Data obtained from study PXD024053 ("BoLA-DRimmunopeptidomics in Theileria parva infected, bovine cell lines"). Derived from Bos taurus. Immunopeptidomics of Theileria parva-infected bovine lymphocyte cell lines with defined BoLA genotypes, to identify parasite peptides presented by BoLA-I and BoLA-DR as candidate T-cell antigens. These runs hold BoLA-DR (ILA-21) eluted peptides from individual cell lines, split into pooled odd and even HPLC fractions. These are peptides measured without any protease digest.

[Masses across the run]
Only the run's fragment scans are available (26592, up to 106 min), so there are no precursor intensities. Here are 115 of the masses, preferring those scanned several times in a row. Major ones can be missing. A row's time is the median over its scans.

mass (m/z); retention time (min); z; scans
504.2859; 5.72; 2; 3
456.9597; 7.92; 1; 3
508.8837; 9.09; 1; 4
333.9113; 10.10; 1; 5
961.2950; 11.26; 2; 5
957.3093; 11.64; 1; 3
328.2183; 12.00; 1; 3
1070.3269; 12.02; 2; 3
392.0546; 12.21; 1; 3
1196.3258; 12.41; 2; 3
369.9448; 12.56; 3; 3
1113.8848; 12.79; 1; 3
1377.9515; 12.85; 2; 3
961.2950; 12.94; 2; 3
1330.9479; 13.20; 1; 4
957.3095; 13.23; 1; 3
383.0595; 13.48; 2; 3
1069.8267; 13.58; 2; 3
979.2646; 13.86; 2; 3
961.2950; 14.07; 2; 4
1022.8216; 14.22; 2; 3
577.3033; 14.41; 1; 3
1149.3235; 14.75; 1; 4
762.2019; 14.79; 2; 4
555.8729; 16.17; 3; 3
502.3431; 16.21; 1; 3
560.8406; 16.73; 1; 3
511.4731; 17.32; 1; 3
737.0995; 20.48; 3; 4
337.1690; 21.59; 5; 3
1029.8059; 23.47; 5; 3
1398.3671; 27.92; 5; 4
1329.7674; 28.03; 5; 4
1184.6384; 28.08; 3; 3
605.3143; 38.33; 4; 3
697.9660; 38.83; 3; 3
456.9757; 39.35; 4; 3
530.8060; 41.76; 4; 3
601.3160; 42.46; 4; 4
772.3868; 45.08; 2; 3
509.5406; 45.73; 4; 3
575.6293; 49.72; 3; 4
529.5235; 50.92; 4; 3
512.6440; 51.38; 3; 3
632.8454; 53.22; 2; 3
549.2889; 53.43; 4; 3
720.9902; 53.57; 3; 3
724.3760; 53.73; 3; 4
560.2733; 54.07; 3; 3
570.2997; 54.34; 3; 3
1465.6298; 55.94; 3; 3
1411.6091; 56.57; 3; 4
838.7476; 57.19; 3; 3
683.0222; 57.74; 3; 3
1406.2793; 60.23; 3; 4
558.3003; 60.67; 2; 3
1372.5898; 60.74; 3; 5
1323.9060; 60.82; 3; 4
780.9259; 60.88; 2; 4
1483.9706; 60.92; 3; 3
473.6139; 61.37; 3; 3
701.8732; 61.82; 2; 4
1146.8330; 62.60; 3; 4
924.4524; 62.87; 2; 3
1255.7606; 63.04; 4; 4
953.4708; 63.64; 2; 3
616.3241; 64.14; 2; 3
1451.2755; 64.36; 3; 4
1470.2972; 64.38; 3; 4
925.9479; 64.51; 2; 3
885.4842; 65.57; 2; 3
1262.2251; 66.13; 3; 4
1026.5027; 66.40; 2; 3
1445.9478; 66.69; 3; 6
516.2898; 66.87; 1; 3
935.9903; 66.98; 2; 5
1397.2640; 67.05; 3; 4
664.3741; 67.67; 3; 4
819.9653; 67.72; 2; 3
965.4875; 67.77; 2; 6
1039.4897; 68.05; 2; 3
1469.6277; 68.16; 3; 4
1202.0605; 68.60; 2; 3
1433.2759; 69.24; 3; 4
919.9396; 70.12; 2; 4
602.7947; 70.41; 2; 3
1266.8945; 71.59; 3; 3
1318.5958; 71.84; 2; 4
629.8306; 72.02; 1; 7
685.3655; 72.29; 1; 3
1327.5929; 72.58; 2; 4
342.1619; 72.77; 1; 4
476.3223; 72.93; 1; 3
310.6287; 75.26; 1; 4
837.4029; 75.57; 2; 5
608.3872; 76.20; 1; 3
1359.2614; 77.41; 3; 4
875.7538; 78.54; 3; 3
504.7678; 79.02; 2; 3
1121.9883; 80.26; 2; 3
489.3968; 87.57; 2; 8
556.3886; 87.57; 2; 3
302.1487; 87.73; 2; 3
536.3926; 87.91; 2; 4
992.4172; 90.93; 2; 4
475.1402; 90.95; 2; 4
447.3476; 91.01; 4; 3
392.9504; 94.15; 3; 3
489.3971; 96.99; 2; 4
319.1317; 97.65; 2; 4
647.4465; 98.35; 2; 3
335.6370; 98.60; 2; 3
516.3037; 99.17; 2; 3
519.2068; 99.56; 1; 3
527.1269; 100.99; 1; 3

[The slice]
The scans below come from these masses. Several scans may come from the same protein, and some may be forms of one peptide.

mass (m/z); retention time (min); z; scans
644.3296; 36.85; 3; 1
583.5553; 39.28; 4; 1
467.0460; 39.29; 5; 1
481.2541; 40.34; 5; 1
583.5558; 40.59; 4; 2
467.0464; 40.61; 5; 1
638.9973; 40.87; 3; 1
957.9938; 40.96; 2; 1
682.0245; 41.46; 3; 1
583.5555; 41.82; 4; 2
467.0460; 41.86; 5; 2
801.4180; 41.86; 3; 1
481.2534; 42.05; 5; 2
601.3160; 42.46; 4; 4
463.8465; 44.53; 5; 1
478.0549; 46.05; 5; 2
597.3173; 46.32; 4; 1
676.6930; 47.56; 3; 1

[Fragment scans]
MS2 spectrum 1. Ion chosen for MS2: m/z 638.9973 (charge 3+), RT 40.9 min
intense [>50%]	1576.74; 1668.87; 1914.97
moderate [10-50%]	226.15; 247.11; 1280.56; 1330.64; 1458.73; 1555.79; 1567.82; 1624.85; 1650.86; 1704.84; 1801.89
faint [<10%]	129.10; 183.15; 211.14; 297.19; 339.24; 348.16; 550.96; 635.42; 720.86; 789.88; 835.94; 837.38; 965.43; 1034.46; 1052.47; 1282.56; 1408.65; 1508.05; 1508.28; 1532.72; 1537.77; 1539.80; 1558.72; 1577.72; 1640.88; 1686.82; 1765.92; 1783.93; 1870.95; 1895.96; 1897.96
Interpreted peaks: {"247.11": "y2 +PM", "348.16": "y3 +T", "837.38": "y7", "965.43": "y8 +Q", "1052.47": "y9 +S", "1280.56": "y11 +PM", "1408.65": "y12 +K", "1576.74": "y14 +PA", "1704.84": "y15 +K", "1801.89": "y16 +P", "211.14": "b2 +LP", "339.24": "b3 +K", "635.42": "b6 +PAK", "1567.82": "b14", "1668.87": "b15 +T", "1765.92": "b16 +P", "1034.46": "y9-H2O", "1558.72": "y14-H2O", "1686.82": "y15-H2O", "1650.86": "b15-H2O", "183.15": "a2", "1640.88": "a15", "1914.97": "parent", "226.15": "internal PK", "297.19": "internal KPA"}
Best match: LPKPAKPMSQMRMATPM - confident, 99%

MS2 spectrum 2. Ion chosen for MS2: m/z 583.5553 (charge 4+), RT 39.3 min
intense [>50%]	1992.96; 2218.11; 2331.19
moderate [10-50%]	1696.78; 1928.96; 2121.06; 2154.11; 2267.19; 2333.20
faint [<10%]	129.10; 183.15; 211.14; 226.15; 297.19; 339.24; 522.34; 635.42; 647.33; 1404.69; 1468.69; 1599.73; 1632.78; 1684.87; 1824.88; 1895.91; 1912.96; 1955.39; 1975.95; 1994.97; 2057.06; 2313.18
Against scan 1, this peptide measures about 416.22 Da heavier. Recurring here: scan 1's b2, b3 and b6. Moved by the same mass: that scan's y9 to 1468.69 (y12 here), y11 to 1696.78 (y14 here), y12 to 1824.88 (y15 here), y14 to 1992.96 (y17 here), y15 to 2121.06 (y18 here).
Interpreted peaks: {"647.33": "y5", "1468.69": "y12", "1599.73": "y13 +M", "1696.78": "y14 +P", "1824.88": "y15 +K", "1895.91": "y16 +A", "1992.96": "y17 +P", "2121.06": "y18 +K", "2218.11": "y19 +P", "211.14": "b2 +LP", "339.24": "b3 +K", "635.42": "b6 +PAK", "1684.87": "b15", "1912.96": "b17 +PM", "1404.69": "y12-CH4SO", "1632.78": "y14-CH4SO", "1928.96": "y17-CH4SO", "1975.95": "y17-NH3", "2057.06": "y18-CH4SO", "2154.11": "y19-CH4SO", "183.15": "a2", "2331.19": "parent", "226.15": "internal PK", "297.19": "internal KPA", "522.34": "internal PKPAK"}
Best match: LPKPAKPMSQMRM(ox)ATPMLMR - tentative, 55%; else LPKPAKPMSQM(ox)RMATPMLMR - doubtful, 35%; else LPKPAKPM(ox)SQMRMATPMLMR - doubtful, 5%
Positional isomers that this scan does not fully resolve.

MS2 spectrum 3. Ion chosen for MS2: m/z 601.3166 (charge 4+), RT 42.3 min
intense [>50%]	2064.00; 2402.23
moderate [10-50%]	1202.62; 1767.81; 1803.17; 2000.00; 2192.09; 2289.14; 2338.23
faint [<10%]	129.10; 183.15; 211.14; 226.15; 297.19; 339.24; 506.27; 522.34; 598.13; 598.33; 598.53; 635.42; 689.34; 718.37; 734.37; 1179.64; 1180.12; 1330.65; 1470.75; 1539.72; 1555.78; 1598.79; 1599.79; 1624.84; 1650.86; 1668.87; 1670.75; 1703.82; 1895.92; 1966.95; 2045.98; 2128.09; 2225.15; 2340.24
Against scan 1, the neutral mass is about 487.27 Da heavier. Recurring here: scan 1's b2, b3, b6 and b15. Moved by the same mass: that scan's y2 to 734.37 (y6 here), y9 to 1539.72 (y13 here), y11 to 1767.81 (y15 here), y12 to 1895.92 (y16 here), y14 to 2064.00 (y18 here).
Interpreted peaks: {"506.27": "y4", "734.37": "y6 +PM", "1539.72": "y13", "1670.75": "y14 +M", "1767.81": "y15 +P", "1895.92": "y16 +K", "1966.95": "y17 +A", "2064.00": "y18 +P", "2192.09": "y19 +K", "2289.14": "y20 +P", "211.14": "b2 +LP", "339.24": "b3 +K", "635.42": "b6 +PAK", "1668.87": "b15", "1703.82": "y15-CH4SO", "2000.00": "y18-CH4SO", "2045.98": "y18-H2O", "2128.09": "y19-CH4SO", "2225.15": "y20-CH4SO", "1650.86": "b15-H2O", "183.15": "a2", "2402.23": "parent", "226.15": "internal PK", "297.19": "internal KPA", "522.34": "internal PKPAK"}
Best match: LPKPAKPMSQMRMATPMLM(ox)RA - fairly confident, 90%; else LPKPAKPMSQMRMATPM(ox)LMRA - doubtful, 5%
Positional isomers that this scan does not fully resolve.

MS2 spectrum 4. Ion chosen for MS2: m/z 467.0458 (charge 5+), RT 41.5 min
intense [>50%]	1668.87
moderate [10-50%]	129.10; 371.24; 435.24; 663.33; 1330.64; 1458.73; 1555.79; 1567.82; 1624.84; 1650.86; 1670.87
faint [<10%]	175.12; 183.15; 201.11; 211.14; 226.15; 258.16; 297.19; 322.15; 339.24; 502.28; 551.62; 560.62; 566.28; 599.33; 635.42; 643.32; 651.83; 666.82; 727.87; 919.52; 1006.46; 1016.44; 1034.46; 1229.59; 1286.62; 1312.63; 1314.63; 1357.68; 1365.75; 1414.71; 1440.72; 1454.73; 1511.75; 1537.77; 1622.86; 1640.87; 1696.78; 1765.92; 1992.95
Against scan 3, the neutral mass is about 71.04 Da lighter. The peaks in common include scan 3's b2, b3, b6 and b15. Shifted by that mass: that scan's y4 to 435.24 (y3 here), y6 to 663.33 (y5 here), y15 to 1696.78 (y14 here), y18 to 1992.95 (y17 here).
Interpreted peaks: {"175.12": "y1 +R", "322.15": "y2 +M(ox)", "435.24": "y3 +L", "566.28": "y4 +M", "663.33": "y5 +P", "1696.78": "y14", "1992.95": "y17 +PAK", "211.14": "b2 +LP", "339.24": "b3 +K", "635.42": "b6 +PAK", "1365.75": "b12", "1567.82": "b14 +MA", "1668.87": "b15 +T", "1765.92": "b16 +P", "258.16": "y2-CH4SO", "371.24": "y3-CH4SO", "502.28": "y4-CH4SO", "599.33": "y5-CH4SO", "1650.86": "b15-H2O", "183.15": "a2", "1640.87": "a15", "226.15": "internal PK", "297.19": "internal KPA"}
Best match: LPKPAKPMSQMRMATPMLM(ox)R - confident, 98%

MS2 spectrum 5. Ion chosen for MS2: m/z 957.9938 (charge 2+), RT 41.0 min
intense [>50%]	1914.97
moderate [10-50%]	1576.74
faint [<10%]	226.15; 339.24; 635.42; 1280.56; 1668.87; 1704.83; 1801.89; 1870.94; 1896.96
The same neutral mass as scan 1, in a different charge state and at about the same time. Recurring here: scan 1's b3, b6, b15, y11, y14, y15 and y16.
Interpreted peaks: {"1280.56": "y11", "1576.74": "y14 +PAK", "1704.83": "y15 +K", "1801.89": "y16 +P", "339.24": "b3 +LPK", "635.42": "b6 +PAK", "1668.87": "b15", "1914.97": "parent"}
Best match: LPKPAKPMSQMRMATPM - fairly confident, 90%

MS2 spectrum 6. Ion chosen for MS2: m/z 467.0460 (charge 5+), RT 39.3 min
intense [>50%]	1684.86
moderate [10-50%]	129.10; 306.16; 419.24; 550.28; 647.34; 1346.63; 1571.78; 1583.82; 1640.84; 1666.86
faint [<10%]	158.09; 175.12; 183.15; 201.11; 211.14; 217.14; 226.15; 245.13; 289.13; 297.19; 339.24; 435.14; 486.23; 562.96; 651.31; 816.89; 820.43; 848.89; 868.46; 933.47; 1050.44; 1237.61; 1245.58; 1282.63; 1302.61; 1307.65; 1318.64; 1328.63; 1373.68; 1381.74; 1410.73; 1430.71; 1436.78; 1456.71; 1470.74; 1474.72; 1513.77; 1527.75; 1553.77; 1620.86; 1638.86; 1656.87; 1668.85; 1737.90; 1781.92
Same precursor as scan 4, but 2 min earlier. A modification may sit on another residue here, which would move the fragments between the two sites. Shared peaks include scan 4's b2, b3 and y1.
Interpreted peaks: {"175.12": "y1 +R", "306.16": "y2 +M", "419.24": "y3 +L", "550.28": "y4 +M", "647.34": "y5 +P", "848.89": "y14^2+", "211.14": "b2 +LP", "339.24": "b3 +K", "1381.74": "b12", "1583.82": "b14 +MA", "1684.86": "b15 +T", "1781.92": "b16 +P", "158.09": "y1-NH3", "289.13": "y2-NH3", "816.89": "y14-CH4SO^2+", "1620.86": "b15-CH4SO", "1666.86": "b15-H2O", "183.15": "a2", "1656.87": "a15", "217.14": "internal ML-CO", "226.15": "internal PK", "245.13": "internal ML", "297.19": "internal KPA"}
Best match: LPKPAKPM(ox)SQMRMATPMLMR - tentative, 60%; else LPKPAKPMSQM(ox)RMATPMLMR - doubtful, 25%; else LPKPAKPMSQMRM(ox)ATPMLMR - doubtful, 10%
Positional isomers that this scan does not fully resolve.

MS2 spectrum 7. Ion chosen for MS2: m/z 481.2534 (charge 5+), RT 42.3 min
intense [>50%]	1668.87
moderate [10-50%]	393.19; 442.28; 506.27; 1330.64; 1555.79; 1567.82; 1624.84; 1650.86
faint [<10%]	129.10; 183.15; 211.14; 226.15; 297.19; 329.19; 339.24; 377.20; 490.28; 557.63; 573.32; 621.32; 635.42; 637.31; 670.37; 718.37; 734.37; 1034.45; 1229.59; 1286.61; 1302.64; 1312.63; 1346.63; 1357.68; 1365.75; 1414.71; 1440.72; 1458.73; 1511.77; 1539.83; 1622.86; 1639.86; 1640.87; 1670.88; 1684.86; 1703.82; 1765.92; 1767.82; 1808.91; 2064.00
Interpreted peaks: {"377.20": "y3 +MRA", "490.28": "y4 +L", "637.31": "y5 +M(ox)", "734.37": "y6 +P", "1767.82": "y15", "2064.00": "y18 +PAK", "211.14": "b2 +LP", "339.24": "b3 +K", "635.42": "b6 +PAK", "1365.75": "b12", "1567.82": "b14 +MA", "1668.87": "b15 +T", "1765.92": "b16 +P", "573.32": "y5-CH4SO", "670.37": "y6-CH4SO", "1703.82": "y15-CH4SO", "1650.86": "b15-H2O", "183.15": "a2", "1539.83": "a14", "1640.87": "a15", "226.15": "internal PK", "297.19": "internal KPA"}
Best match: LPKPAKPMSQMRMATPM(ox)LMRA - tentative, 40%; else LPKPAKPMSQMRMATPMLM(ox)RA - tentative, 40%; else LPKPAKPMSQMRM(ox)ATPMLMRA - doubtful, 5%
Positional isomers that this scan does not fully resolve.

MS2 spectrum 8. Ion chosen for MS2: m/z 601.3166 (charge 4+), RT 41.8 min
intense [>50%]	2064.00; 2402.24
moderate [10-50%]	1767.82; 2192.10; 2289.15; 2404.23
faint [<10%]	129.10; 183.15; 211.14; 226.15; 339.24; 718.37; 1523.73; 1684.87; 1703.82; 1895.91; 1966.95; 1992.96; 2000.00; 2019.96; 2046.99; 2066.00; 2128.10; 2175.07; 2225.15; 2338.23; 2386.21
Interpreted peaks: {"718.37": "y6", "1523.73": "y13", "1767.82": "y15 +PM(ox)", "1895.91": "y16 +K", "1966.95": "y17 +A", "2064.00": "y18 +P", "2192.10": "y19 +K", "2289.15": "y20 +P", "211.14": "b2 +LP", "339.24": "b3 +K", "1684.87": "b15", "1703.82": "y15-CH4SO", "2000.00": "y18-CH4SO", "2046.99": "y18-NH3", "2128.10": "y19-CH4SO", "2175.07": "y19-NH3", "2225.15": "y20-CH4SO", "183.15": "a2", "2402.24": "parent", "226.15": "internal PK"}
Best match: LPKPAKPM(ox)SQMRMATPMLMRA - tentative, 40%; else LPKPAKPMSQMRM(ox)ATPMLMRA - doubtful, 25%; else LPKPAKPMSQM(ox)RMATPMLMRA - doubtful, 20%
Positional isomers that this scan does not fully resolve.

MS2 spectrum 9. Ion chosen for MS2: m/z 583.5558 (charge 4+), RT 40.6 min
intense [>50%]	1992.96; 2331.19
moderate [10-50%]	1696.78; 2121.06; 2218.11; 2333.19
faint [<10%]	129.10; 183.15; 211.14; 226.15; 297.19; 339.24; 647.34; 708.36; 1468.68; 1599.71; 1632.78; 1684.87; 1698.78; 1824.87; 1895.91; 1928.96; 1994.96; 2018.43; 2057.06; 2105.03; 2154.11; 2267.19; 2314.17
Interpreted peaks: {"647.34": "y5", "1468.68": "y12", "1599.71": "y13 +M", "1696.78": "y14 +P", "1824.87": "y15 +K", "1895.91": "y16 +A", "1992.96": "y17 +P", "2121.06": "y18 +K", "2218.11": "y19 +P", "211.14": "b2 +LP", "339.24": "b3 +K", "1684.87": "b15", "1632.78": "y14-CH4SO", "1928.96": "y17-CH4SO", "2057.06": "y18-CH4SO", "2154.11": "y19-CH4SO", "183.15": "a2", "2331.19": "parent", "226.15": "internal PK", "297.19": "internal KPA"}
Best match: LPKPAKPMSQMRM(ox)ATPMLMR - tentative, 50%; else LPKPAKPMSQM(ox)RMATPMLMR - doubtful, 35%; else LPKPAKPM(ox)SQMRMATPMLMR - doubtful, 5%
Positional isomers that this scan does not fully resolve.

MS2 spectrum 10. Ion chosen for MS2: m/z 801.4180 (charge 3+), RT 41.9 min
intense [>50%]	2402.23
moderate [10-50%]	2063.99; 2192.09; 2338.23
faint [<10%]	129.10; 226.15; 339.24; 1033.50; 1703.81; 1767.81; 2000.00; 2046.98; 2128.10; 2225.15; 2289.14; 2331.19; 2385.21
Interpreted peaks: {"1767.81": "y15", "2063.99": "y18 +PAK", "2192.09": "y19 +K", "2289.14": "y20 +P", "339.24": "b3 +LPK", "1703.81": "y15-CH4SO", "2000.00": "y18-CH4SO", "2046.98": "y18-NH3", "2128.10": "y19-CH4SO", "2225.15": "y20-CH4SO", "2402.23": "parent"}
Best match: LPKPAKPMSQMRMATPM(ox)LMRA - doubtful, 15%; else LPKPAKPMSQMRM(ox)ATPMLMRA - doubtful, 10%; else LPKPAKPM(ox)SQMRMATPMLMRA - doubtful, 10%; else LPKPAKPMSQMRMATPMLM(ox)RA - doubtful, 10%
Positional isomers that this scan does not fully resolve.

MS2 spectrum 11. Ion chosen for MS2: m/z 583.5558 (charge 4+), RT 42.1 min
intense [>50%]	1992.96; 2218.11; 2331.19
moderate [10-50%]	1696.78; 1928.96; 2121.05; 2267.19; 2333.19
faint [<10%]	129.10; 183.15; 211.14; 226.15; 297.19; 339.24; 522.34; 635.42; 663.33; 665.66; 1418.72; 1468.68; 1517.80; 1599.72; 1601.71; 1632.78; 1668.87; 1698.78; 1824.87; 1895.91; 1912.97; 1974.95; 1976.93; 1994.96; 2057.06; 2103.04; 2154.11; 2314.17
Same neutral mass as scan 4, in a different charge state. A modification may sit on another residue here, which would move the fragments between the two sites. Shared peaks include that scan's b2, b3, b6, b15, y5, y14 and y17.
Interpreted peaks: {"663.33": "y5", "1468.68": "y12", "1599.72": "y13 +M", "1696.78": "y14 +P", "1824.87": "y15 +K", "1895.91": "y16 +A", "1992.96": "y17 +P", "2121.05": "y18 +K", "2218.11": "y19 +P", "211.14": "b2 +LP", "339.24": "b3 +K", "635.42": "b6 +PAK", "1668.87": "b15", "1912.97": "b17 +PM(ox)", "1632.78": "y14-CH4SO", "1928.96": "y17-CH4SO", "1974.95": "y17-H2O", "2057.06": "y18-CH4SO", "2103.04": "y18-H2O", "2154.11": "y19-CH4SO", "183.15": "a2", "2331.19": "parent", "226.15": "internal PK", "297.19": "internal KPA", "522.34": "internal PKPAK"}
Best match: LPKPAKPMSQMRMATPM(ox)LMR - leaning, 65%; else LPKPAKPMSQMRMATPMLM(ox)R - doubtful, 30%
Positional isomers that this scan does not fully resolve.

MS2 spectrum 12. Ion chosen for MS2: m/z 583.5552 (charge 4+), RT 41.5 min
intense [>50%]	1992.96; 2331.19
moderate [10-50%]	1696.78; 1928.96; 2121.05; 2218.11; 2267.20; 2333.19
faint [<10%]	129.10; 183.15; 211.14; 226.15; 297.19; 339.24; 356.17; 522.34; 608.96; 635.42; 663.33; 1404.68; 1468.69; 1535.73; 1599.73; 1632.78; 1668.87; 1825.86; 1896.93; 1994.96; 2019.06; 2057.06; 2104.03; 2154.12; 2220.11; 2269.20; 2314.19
Same neutral mass as scan 4, at another charge and at about the same time. A modification may sit on another residue here, which would move the fragments between the two sites. Recurring here: scan 4's b2, b3, b6, b15, y5, y14 and y17.
Interpreted peaks: {"663.33": "y5", "1468.69": "y12", "1599.73": "y13 +M", "1696.78": "y14 +P", "608.96": "y15^3+ +K", "1992.96": "y17 +PA", "2121.05": "y18 +K", "2218.11": "y19 +P", "211.14": "b2 +LP", "339.24": "b3 +K", "635.42": "b6 +PAK", "1668.87": "b15", "1404.68": "y12-CH4SO", "1535.73": "y13-CH4SO", "1632.78": "y14-CH4SO", "1928.96": "y17-CH4SO", "2057.06": "y18-CH4SO", "2104.03": "y18-NH3", "2154.12": "y19-CH4SO", "183.15": "a2", "2331.19": "parent", "226.15": "internal PK", "297.19": "internal KPA", "522.34": "internal PKPAK"}
Best match: LPKPAKPMSQMRMATPM(ox)LMR - tentative, 50%; else LPKPAKPMSQMRMATPMLM(ox)R - doubtful, 35%
Positional isomers that this scan does not fully resolve.

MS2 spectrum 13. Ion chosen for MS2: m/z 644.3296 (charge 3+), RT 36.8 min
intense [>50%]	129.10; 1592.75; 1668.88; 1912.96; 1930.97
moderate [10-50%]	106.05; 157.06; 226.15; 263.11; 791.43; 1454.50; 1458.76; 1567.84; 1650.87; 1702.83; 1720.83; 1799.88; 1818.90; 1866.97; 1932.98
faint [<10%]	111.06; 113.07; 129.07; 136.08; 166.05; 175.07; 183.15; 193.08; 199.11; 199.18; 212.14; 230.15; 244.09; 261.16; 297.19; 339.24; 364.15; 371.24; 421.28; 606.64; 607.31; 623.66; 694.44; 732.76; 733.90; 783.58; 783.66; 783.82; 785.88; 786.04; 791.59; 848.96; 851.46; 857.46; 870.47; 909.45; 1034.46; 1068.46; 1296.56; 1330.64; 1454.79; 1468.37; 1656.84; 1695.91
Relative to scan 5, this peptide measures about 15.99 Da heavier. Recurring here: scan 5's b3 and b15. Moved by the same mass: that scan's y11 to 1296.56, y14 to 1592.75, y15 to 1720.83.
Interpreted peaks: {"166.05": "y1 +M(ox)", "263.11": "y2 +P", "364.15": "y3 +T", "1068.46": "y9", "1296.56": "y11 +PM", "1592.75": "y14 +PAK", "1720.83": "y15 +K", "909.45": "y16^2+ +P", "606.64": "y16^3+", "339.24": "b3 +LPK", "1668.88": "b15", "199.11": "y2-CH4SO", "1656.84": "y15-CH4SO", "1702.83": "y15-H2O", "1799.88": "y16-H2O", "1650.87": "b15-H2O", "183.15": "a2", "1930.97": "parent", "297.19": "internal KPA"}
Best match: LPKPAKPMSQMRMATPM(ox) - confident, 99%

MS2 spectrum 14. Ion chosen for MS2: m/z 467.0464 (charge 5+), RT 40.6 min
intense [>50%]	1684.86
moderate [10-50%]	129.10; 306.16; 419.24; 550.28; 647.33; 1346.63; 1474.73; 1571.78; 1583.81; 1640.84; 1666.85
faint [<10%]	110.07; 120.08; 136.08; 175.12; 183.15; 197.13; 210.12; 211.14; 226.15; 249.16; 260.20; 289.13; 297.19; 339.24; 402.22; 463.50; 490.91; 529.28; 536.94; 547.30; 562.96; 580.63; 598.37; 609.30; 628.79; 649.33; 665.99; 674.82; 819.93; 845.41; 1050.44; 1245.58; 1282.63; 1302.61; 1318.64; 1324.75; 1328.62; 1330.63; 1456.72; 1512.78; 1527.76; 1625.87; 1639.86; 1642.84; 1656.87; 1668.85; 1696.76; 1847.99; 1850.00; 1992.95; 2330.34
Interpreted peaks: {"175.12": "y1 +R", "306.16": "y2 +M", "419.24": "y3 +L", "210.12": "y3^2+", "550.28": "y4 +M", "647.33": "y5 +P", "1696.76": "y14", "1992.95": "y17 +PAK", "211.14": "b2 +LP", "339.24": "b3 +K", "1512.78": "b13", "1583.81": "b14 +A", "1684.86": "b15 +T", "289.13": "y2-NH3", "402.22": "y3-NH3", "674.82": "y11-NH3^2+", "1666.85": "b15-H2O", "183.15": "a2", "1656.87": "a15", "226.15": "internal PK", "297.19": "internal KPA"}
Best match: LPKPAKPM(ox)SQMRMATPMLMR - tentative, 40%; else LPKPAKPMSQM(ox)RMATPMLMR - doubtful, 35%; else LPKPAKPMSQMRM(ox)ATPMLMR - doubtful, 20%
Positional isomers that this scan does not fully resolve.

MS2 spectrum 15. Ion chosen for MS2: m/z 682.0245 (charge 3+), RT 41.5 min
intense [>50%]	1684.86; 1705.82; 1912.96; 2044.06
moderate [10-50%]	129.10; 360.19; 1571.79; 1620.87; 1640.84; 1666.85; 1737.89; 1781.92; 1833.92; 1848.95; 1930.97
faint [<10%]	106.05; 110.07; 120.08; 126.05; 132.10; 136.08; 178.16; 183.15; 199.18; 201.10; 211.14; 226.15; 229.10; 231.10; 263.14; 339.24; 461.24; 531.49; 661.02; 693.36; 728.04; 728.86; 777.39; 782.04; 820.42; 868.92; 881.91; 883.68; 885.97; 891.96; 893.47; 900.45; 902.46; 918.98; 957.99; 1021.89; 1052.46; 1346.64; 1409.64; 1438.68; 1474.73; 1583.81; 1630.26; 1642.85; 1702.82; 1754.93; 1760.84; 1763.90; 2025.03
Interpreted peaks: {"132.10": "y1 +L", "263.14": "y2 +M", "360.19": "y3 +P", "461.24": "y4 +T", "1409.64": "y12", "1705.82": "y15 +PAK", "1833.92": "y16 +K", "1930.97": "y17 +P", "211.14": "b2 +LP", "339.24": "b3 +K", "1583.81": "b14", "1684.86": "b15 +T", "1781.92": "b16 +P", "1912.96": "b17 +M", "902.46": "y8-CH4SO", "1620.87": "b15-CH4SO", "1666.85": "b15-H2O", "1763.90": "b16-H2O", "1848.95": "b17-CH4SO", "183.15": "a2", "2044.06": "parent", "201.10": "internal PM-CO", "226.15": "internal PK", "229.10": "internal PM"}
Best match: LPKPAKPMSQM(ox)RMATPML - doubtful, 35%; else LPKPAKPM(ox)SQMRMATPML - doubtful, 35%; else LPKPAKPMSQMRM(ox)ATPML - doubtful, 20%
Positional isomers that this scan does not fully resolve.

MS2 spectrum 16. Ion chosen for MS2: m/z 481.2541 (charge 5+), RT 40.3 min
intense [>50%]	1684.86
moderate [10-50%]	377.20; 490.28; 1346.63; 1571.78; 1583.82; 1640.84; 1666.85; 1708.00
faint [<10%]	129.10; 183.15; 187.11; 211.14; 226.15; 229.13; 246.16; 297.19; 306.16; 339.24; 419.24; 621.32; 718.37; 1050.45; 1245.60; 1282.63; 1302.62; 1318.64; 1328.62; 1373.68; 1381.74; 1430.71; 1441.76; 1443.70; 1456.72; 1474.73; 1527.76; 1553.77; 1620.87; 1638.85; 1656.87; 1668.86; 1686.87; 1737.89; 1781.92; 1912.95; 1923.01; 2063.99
Interpreted peaks: {"246.16": "y2 +RA", "377.20": "y3 +M", "490.28": "y4 +L", "621.32": "y5 +M", "718.37": "y6 +P", "2063.99": "y18", "211.14": "b2 +LP", "339.24": "b3 +K", "1381.74": "b12", "1583.82": "b14 +MA", "1684.86": "b15 +T", "1781.92": "b16 +P", "1912.95": "b17 +M", "229.13": "y2-NH3", "1620.87": "b15-CH4SO", "1666.85": "b15-H2O", "183.15": "a2", "1656.87": "a15", "226.15": "internal PK", "297.19": "internal KPA"}
Best match: LPKPAKPM(ox)SQMRMATPMLMRA - tentative, 50%; else LPKPAKPMSQM(ox)RMATPMLMRA - doubtful, 30%; else LPKPAKPMSQMRM(ox)ATPMLMRA - doubtful, 10%
Positional isomers that this scan does not fully resolve.

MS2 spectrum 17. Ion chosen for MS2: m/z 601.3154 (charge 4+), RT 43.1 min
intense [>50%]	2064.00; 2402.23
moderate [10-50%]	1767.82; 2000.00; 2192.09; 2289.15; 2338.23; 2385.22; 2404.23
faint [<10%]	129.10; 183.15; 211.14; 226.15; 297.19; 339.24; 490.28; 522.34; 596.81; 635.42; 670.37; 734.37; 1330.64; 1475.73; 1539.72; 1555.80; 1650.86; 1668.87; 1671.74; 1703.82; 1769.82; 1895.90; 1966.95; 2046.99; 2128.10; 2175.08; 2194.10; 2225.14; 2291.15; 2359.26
The same precursor as scan 3. A modification may sit on another residue here, which would move the fragments between the two sites. The peaks in common include scan 3's y6, y13, y15, y16, y17, y18, y19 and y20.
Interpreted peaks: {"490.28": "y4", "734.37": "y6 +PM(ox)", "1539.72": "y13", "1767.82": "y15 +PM", "1895.90": "y16 +K", "1966.95": "y17 +A", "2064.00": "y18 +P", "2192.09": "y19 +K", "2289.15": "y20 +P", "211.14": "b2 +LP", "339.24": "b3 +K", "635.42": "b6 +PAK", "1668.87": "b15", "670.37": "y6-CH4SO", "1475.73": "y13-CH4SO", "1703.82": "y15-CH4SO", "2000.00": "y18-CH4SO", "2046.99": "y18-NH3", "2128.10": "y19-CH4SO", "2175.08": "y19-NH3", "2225.14": "y20-CH4SO", "1650.86": "b15-H2O", "183.15": "a2", "596.81": "parent-H2O^4+", "2402.23": "parent", "226.15": "internal PK", "297.19": "internal KPA", "522.34": "internal PKPAK"}
Best match: LPKPAKPMSQMRMATPM(ox)LMRA - fairly confident, 85%

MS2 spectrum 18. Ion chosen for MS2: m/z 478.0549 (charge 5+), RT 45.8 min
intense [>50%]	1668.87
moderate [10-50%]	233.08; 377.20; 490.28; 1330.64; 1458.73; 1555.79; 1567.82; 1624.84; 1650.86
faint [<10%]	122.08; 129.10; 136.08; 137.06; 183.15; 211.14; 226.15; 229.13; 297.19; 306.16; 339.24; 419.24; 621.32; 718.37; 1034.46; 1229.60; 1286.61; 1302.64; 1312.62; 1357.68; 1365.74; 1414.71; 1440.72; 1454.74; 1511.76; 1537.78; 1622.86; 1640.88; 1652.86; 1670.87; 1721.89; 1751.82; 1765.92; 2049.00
Compared with scan 17, the neutral mass is about 15.99 Da lighter. The peaks in common include scan 17's b2, b3, b15 and y4. Shifted by that mass: scan 17's y6 to 718.37, y15 to 1751.82.
Interpreted peaks: {"377.20": "y3 +MRA", "490.28": "y4 +L", "621.32": "y5 +M", "718.37": "y6 +P", "1751.82": "y15", "211.14": "b2 +LP", "339.24": "b3 +K", "1365.74": "b12", "1567.82": "b14 +MA", "1668.87": "b15 +T", "1765.92": "b16 +P", "229.13": "y2-NH3", "1650.86": "b15-H2O", "183.15": "a2", "1640.88": "a15", "226.15": "internal PK", "297.19": "internal KPA"}
Best match: LPKPAKPMSQMRMATPMLMRA - fairly confident, 90%

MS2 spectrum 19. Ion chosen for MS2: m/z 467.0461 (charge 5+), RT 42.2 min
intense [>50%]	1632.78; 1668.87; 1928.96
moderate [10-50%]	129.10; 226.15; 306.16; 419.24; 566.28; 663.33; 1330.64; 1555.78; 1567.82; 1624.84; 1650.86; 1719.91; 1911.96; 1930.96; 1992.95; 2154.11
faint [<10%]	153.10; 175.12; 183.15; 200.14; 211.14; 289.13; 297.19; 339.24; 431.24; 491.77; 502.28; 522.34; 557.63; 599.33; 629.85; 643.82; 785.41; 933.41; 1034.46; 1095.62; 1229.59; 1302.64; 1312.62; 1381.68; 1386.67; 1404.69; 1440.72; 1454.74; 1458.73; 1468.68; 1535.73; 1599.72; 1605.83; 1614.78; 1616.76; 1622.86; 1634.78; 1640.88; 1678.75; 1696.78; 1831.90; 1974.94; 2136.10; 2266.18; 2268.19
Same precursor as scan 4. A modification may sit on another residue here, which would move the fragments between the two sites. The peaks in common include that scan's b3, b14, b15, y1, y4, y5, y14 and y17.
Interpreted peaks: {"175.12": "y1 +R", "306.16": "y2 +M", "419.24": "y3 +L", "566.28": "y4 +M(ox)", "663.33": "y5 +P", "1468.68": "y12", "1599.72": "y13 +M", "1696.78": "y14 +P", "1992.95": "y17 +PAK", "211.14": "b2 +LP", "339.24": "b3 +K", "1567.82": "b14", "1668.87": "b15 +T", "289.13": "y2-NH3", "502.28": "y4-CH4SO", "599.33": "y5-CH4SO", "1404.69": "y12-CH4SO", "1535.73": "y13-CH4SO", "1632.78": "y14-CH4SO", "1678.75": "y14-H2O", "1928.96": "y17-CH4SO", "1974.94": "y17-H2O", "2154.11": "y19-CH4SO", "1650.86": "b15-H2O", "183.15": "a2", "1640.88": "a15", "297.19": "internal KPA", "522.34": "internal PKPAK"}
Best match: LPKPAKPMSQMRMATPM(ox)LMR - confident, 99%

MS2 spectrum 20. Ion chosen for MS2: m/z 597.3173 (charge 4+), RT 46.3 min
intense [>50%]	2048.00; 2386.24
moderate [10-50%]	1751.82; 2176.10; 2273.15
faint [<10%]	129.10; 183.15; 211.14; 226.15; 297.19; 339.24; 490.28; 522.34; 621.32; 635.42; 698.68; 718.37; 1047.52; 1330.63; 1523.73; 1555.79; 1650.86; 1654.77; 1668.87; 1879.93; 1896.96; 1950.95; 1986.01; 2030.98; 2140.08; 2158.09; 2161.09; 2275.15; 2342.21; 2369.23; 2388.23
Same neutral mass as scan 18, at another charge. Recurring here: that scan's b2, b3, b15, y4, y5, y6 and y15.
Interpreted peaks: {"490.28": "y4", "621.32": "y5 +M", "718.37": "y6 +P", "1523.73": "y13", "1654.77": "y14 +M", "1751.82": "y15 +P", "1879.93": "y16 +K", "1950.95": "y17 +A", "2048.00": "y18 +P", "2176.10": "y19 +K", "2273.15": "y20 +P", "211.14": "b2 +LP", "339.24": "b3 +K", "635.42": "b6 +PAK", "1668.87": "b15", "1896.96": "b17 +PM", "2030.98": "y18-NH3", "2158.09": "y19-H2O", "1650.86": "b15-H2O", "183.15": "a2", "2386.24": "parent", "226.15": "internal PK", "297.19": "internal KPA", "522.34": "internal PKPAK"}
Best match: LPKPAKPMSQMRMATPMLMRA - confident, 99%

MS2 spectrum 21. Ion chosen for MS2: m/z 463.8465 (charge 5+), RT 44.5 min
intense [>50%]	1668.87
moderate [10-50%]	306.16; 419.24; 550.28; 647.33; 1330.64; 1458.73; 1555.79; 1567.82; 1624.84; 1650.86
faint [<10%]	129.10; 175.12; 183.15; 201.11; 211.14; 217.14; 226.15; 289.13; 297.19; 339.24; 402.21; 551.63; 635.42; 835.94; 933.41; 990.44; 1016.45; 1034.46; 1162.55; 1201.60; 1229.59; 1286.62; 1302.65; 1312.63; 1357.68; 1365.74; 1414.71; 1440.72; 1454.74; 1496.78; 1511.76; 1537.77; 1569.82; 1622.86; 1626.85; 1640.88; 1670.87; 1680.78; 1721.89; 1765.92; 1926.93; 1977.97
Compared with scan 4, the neutral mass is about 16.00 Da lighter. The peaks in common include scan 4's b2, b3, b6, b12, b14, b15, b16 and y1. Moved by the same mass: that scan's y2 to 306.16, y3 to 419.24, y4 to 550.28, y5 to 647.33, y14 to 1680.78.
Interpreted peaks: {"175.12": "y1 +R", "306.16": "y2 +M", "419.24": "y3 +L", "550.28": "y4 +M", "647.33": "y5 +P", "1680.78": "y14", "211.14": "b2 +LP", "339.24": "b3 +K", "635.42": "b6 +PAK", "1365.74": "b12", "1496.78": "b13 +M", "1567.82": "b14 +A", "1668.87": "b15 +T", "1765.92": "b16 +P", "289.13": "y2-NH3", "402.21": "y3-NH3", "1650.86": "b15-H2O", "183.15": "a2", "1640.88": "a15", "226.15": "internal PK", "297.19": "internal KPA"}
Best match: LPKPAKPMSQMRMATPMLMR - confident, 99%

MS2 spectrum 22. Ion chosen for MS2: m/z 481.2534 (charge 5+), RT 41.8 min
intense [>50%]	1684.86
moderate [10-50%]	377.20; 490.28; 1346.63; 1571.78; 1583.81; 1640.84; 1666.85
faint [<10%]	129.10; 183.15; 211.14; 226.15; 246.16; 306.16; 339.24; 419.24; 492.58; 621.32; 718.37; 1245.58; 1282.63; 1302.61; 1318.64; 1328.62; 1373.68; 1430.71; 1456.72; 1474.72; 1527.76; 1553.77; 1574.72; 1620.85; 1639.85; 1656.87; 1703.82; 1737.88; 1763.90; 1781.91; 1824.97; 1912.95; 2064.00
Interpreted peaks: {"246.16": "y2 +RA", "377.20": "y3 +M", "490.28": "y4 +L", "621.32": "y5 +M", "718.37": "y6 +P", "2064.00": "y18", "211.14": "b2 +LP", "339.24": "b3 +K", "1583.81": "b14", "1684.86": "b15 +T", "1781.91": "b16 +P", "1912.95": "b17 +M", "1703.82": "y15-CH4SO", "1666.85": "b15-H2O", "1763.90": "b16-H2O", "183.15": "a2", "1656.87": "a15", "226.15": "internal PK"}
Best match: LPKPAKPM(ox)SQMRMATPMLMRA - tentative, 40%; else LPKPAKPMSQM(ox)RMATPMLMRA - doubtful, 30%; else LPKPAKPMSQMRM(ox)ATPMLMRA - doubtful, 20%
Positional isomers that this scan does not fully resolve.

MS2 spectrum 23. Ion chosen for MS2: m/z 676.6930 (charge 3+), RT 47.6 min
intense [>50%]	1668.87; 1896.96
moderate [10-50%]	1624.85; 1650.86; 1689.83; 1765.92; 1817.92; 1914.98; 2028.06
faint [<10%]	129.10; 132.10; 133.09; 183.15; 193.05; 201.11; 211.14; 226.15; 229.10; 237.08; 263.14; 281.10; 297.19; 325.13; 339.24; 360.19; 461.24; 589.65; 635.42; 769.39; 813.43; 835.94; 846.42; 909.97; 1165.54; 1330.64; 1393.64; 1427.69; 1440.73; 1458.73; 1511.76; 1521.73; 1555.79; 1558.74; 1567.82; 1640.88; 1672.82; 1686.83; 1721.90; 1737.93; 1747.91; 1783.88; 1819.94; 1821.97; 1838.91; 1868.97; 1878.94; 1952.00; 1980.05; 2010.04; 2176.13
Against scan 5, this peptide measures about 113.08 Da heavier. Shared peaks include that scan's b3, b6 and b15. Moved by the same mass: scan 5's y11 to 1393.64 (y12 here), y14 to 1689.83 (y15 here), y15 to 1817.92 (y16 here), y16 to 1914.98 (y17 here).
Interpreted peaks: {"132.10": "y1 +L", "263.14": "y2 +M", "360.19": "y3 +P", "461.24": "y4 +T", "1165.54": "y10", "1393.64": "y12 +PM", "1521.73": "y13 +K", "1689.83": "y15 +PA", "1817.92": "y16 +K", "1914.98": "y17 +P", "211.14": "b2 +LP", "339.24": "b3 +K", "635.42": "b6 +PAK", "1567.82": "b14", "1668.87": "b15 +T", "1765.92": "b16 +P", "1896.96": "b17 +M", "1650.86": "b15-H2O", "1747.91": "b16-H2O", "1878.94": "b17-H2O", "183.15": "a2", "1640.88": "a15", "1737.93": "a16", "1868.97": "a17", "2028.06": "parent", "201.11": "internal PM-CO", "226.15": "internal PK", "229.10": "internal PM", "297.19": "internal KPA"}
Best match: LPKPAKPMSQMRMATPML - confident, 99%

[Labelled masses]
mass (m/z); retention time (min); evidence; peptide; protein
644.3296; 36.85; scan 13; LPKPAKPMSQMRMATPM(ox); CD74
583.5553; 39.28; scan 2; LPKPAKPMSQMRM(ox)ATPMLMR (site uncertain); CD74
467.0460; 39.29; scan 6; LPKPAKPM(ox)SQMRMATPMLMR (site uncertain); CD74
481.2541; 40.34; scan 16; LPKPAKPM(ox)SQMRMATPMLMRA (site uncertain); CD74
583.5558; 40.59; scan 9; LPKPAKPMSQMRM(ox)ATPMLMR (site uncertain); CD74
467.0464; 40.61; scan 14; LPKPAKPM(ox)SQMRMATPMLMR (site uncertain); CD74
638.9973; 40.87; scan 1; LPKPAKPMSQMRMATPM; CD74
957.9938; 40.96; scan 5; LPKPAKPMSQMRMATPM; CD74
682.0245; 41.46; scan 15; LPKPAKPMSQM(ox)RMATPML (site uncertain); CD74
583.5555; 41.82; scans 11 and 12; LPKPAKPMSQMRMATPM(ox)LMR (site uncertain); CD74
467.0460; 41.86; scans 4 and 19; LPKPAKPMSQMRMATPM(ox)LMR; CD74
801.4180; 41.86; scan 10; LPKPAKPMSQMRMATPM(ox)LMRA (only a guess); CD74, if the peptide is right
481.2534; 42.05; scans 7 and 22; LPKPAKPMSQMRMATPM(ox)LMRA (site uncertain); CD74
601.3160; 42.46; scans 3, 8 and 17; LPKPAKPMSQMRMATPMLM(ox)RA (site uncertain); CD74
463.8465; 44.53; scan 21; LPKPAKPMSQMRMATPMLMR; CD74
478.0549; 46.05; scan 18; LPKPAKPMSQMRMATPMLMRA; CD74
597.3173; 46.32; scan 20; LPKPAKPMSQMRMATPMLMRA; CD74
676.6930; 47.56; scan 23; LPKPAKPMSQMRMATPML; CD74

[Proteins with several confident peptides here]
- Scans 1, 2, 3, 4, 5, 6, 7, 8, 9, 11, 12, 13, 14, 15, 16, 17, 18, 19, 20, 21, 22 and 23: 4 peptides of Ia antigen-associated invariant chain (CD74, A0A3Q1MEG8). These scans cover residues 81-101 of its 268 residues. Scan 10 may belong here too.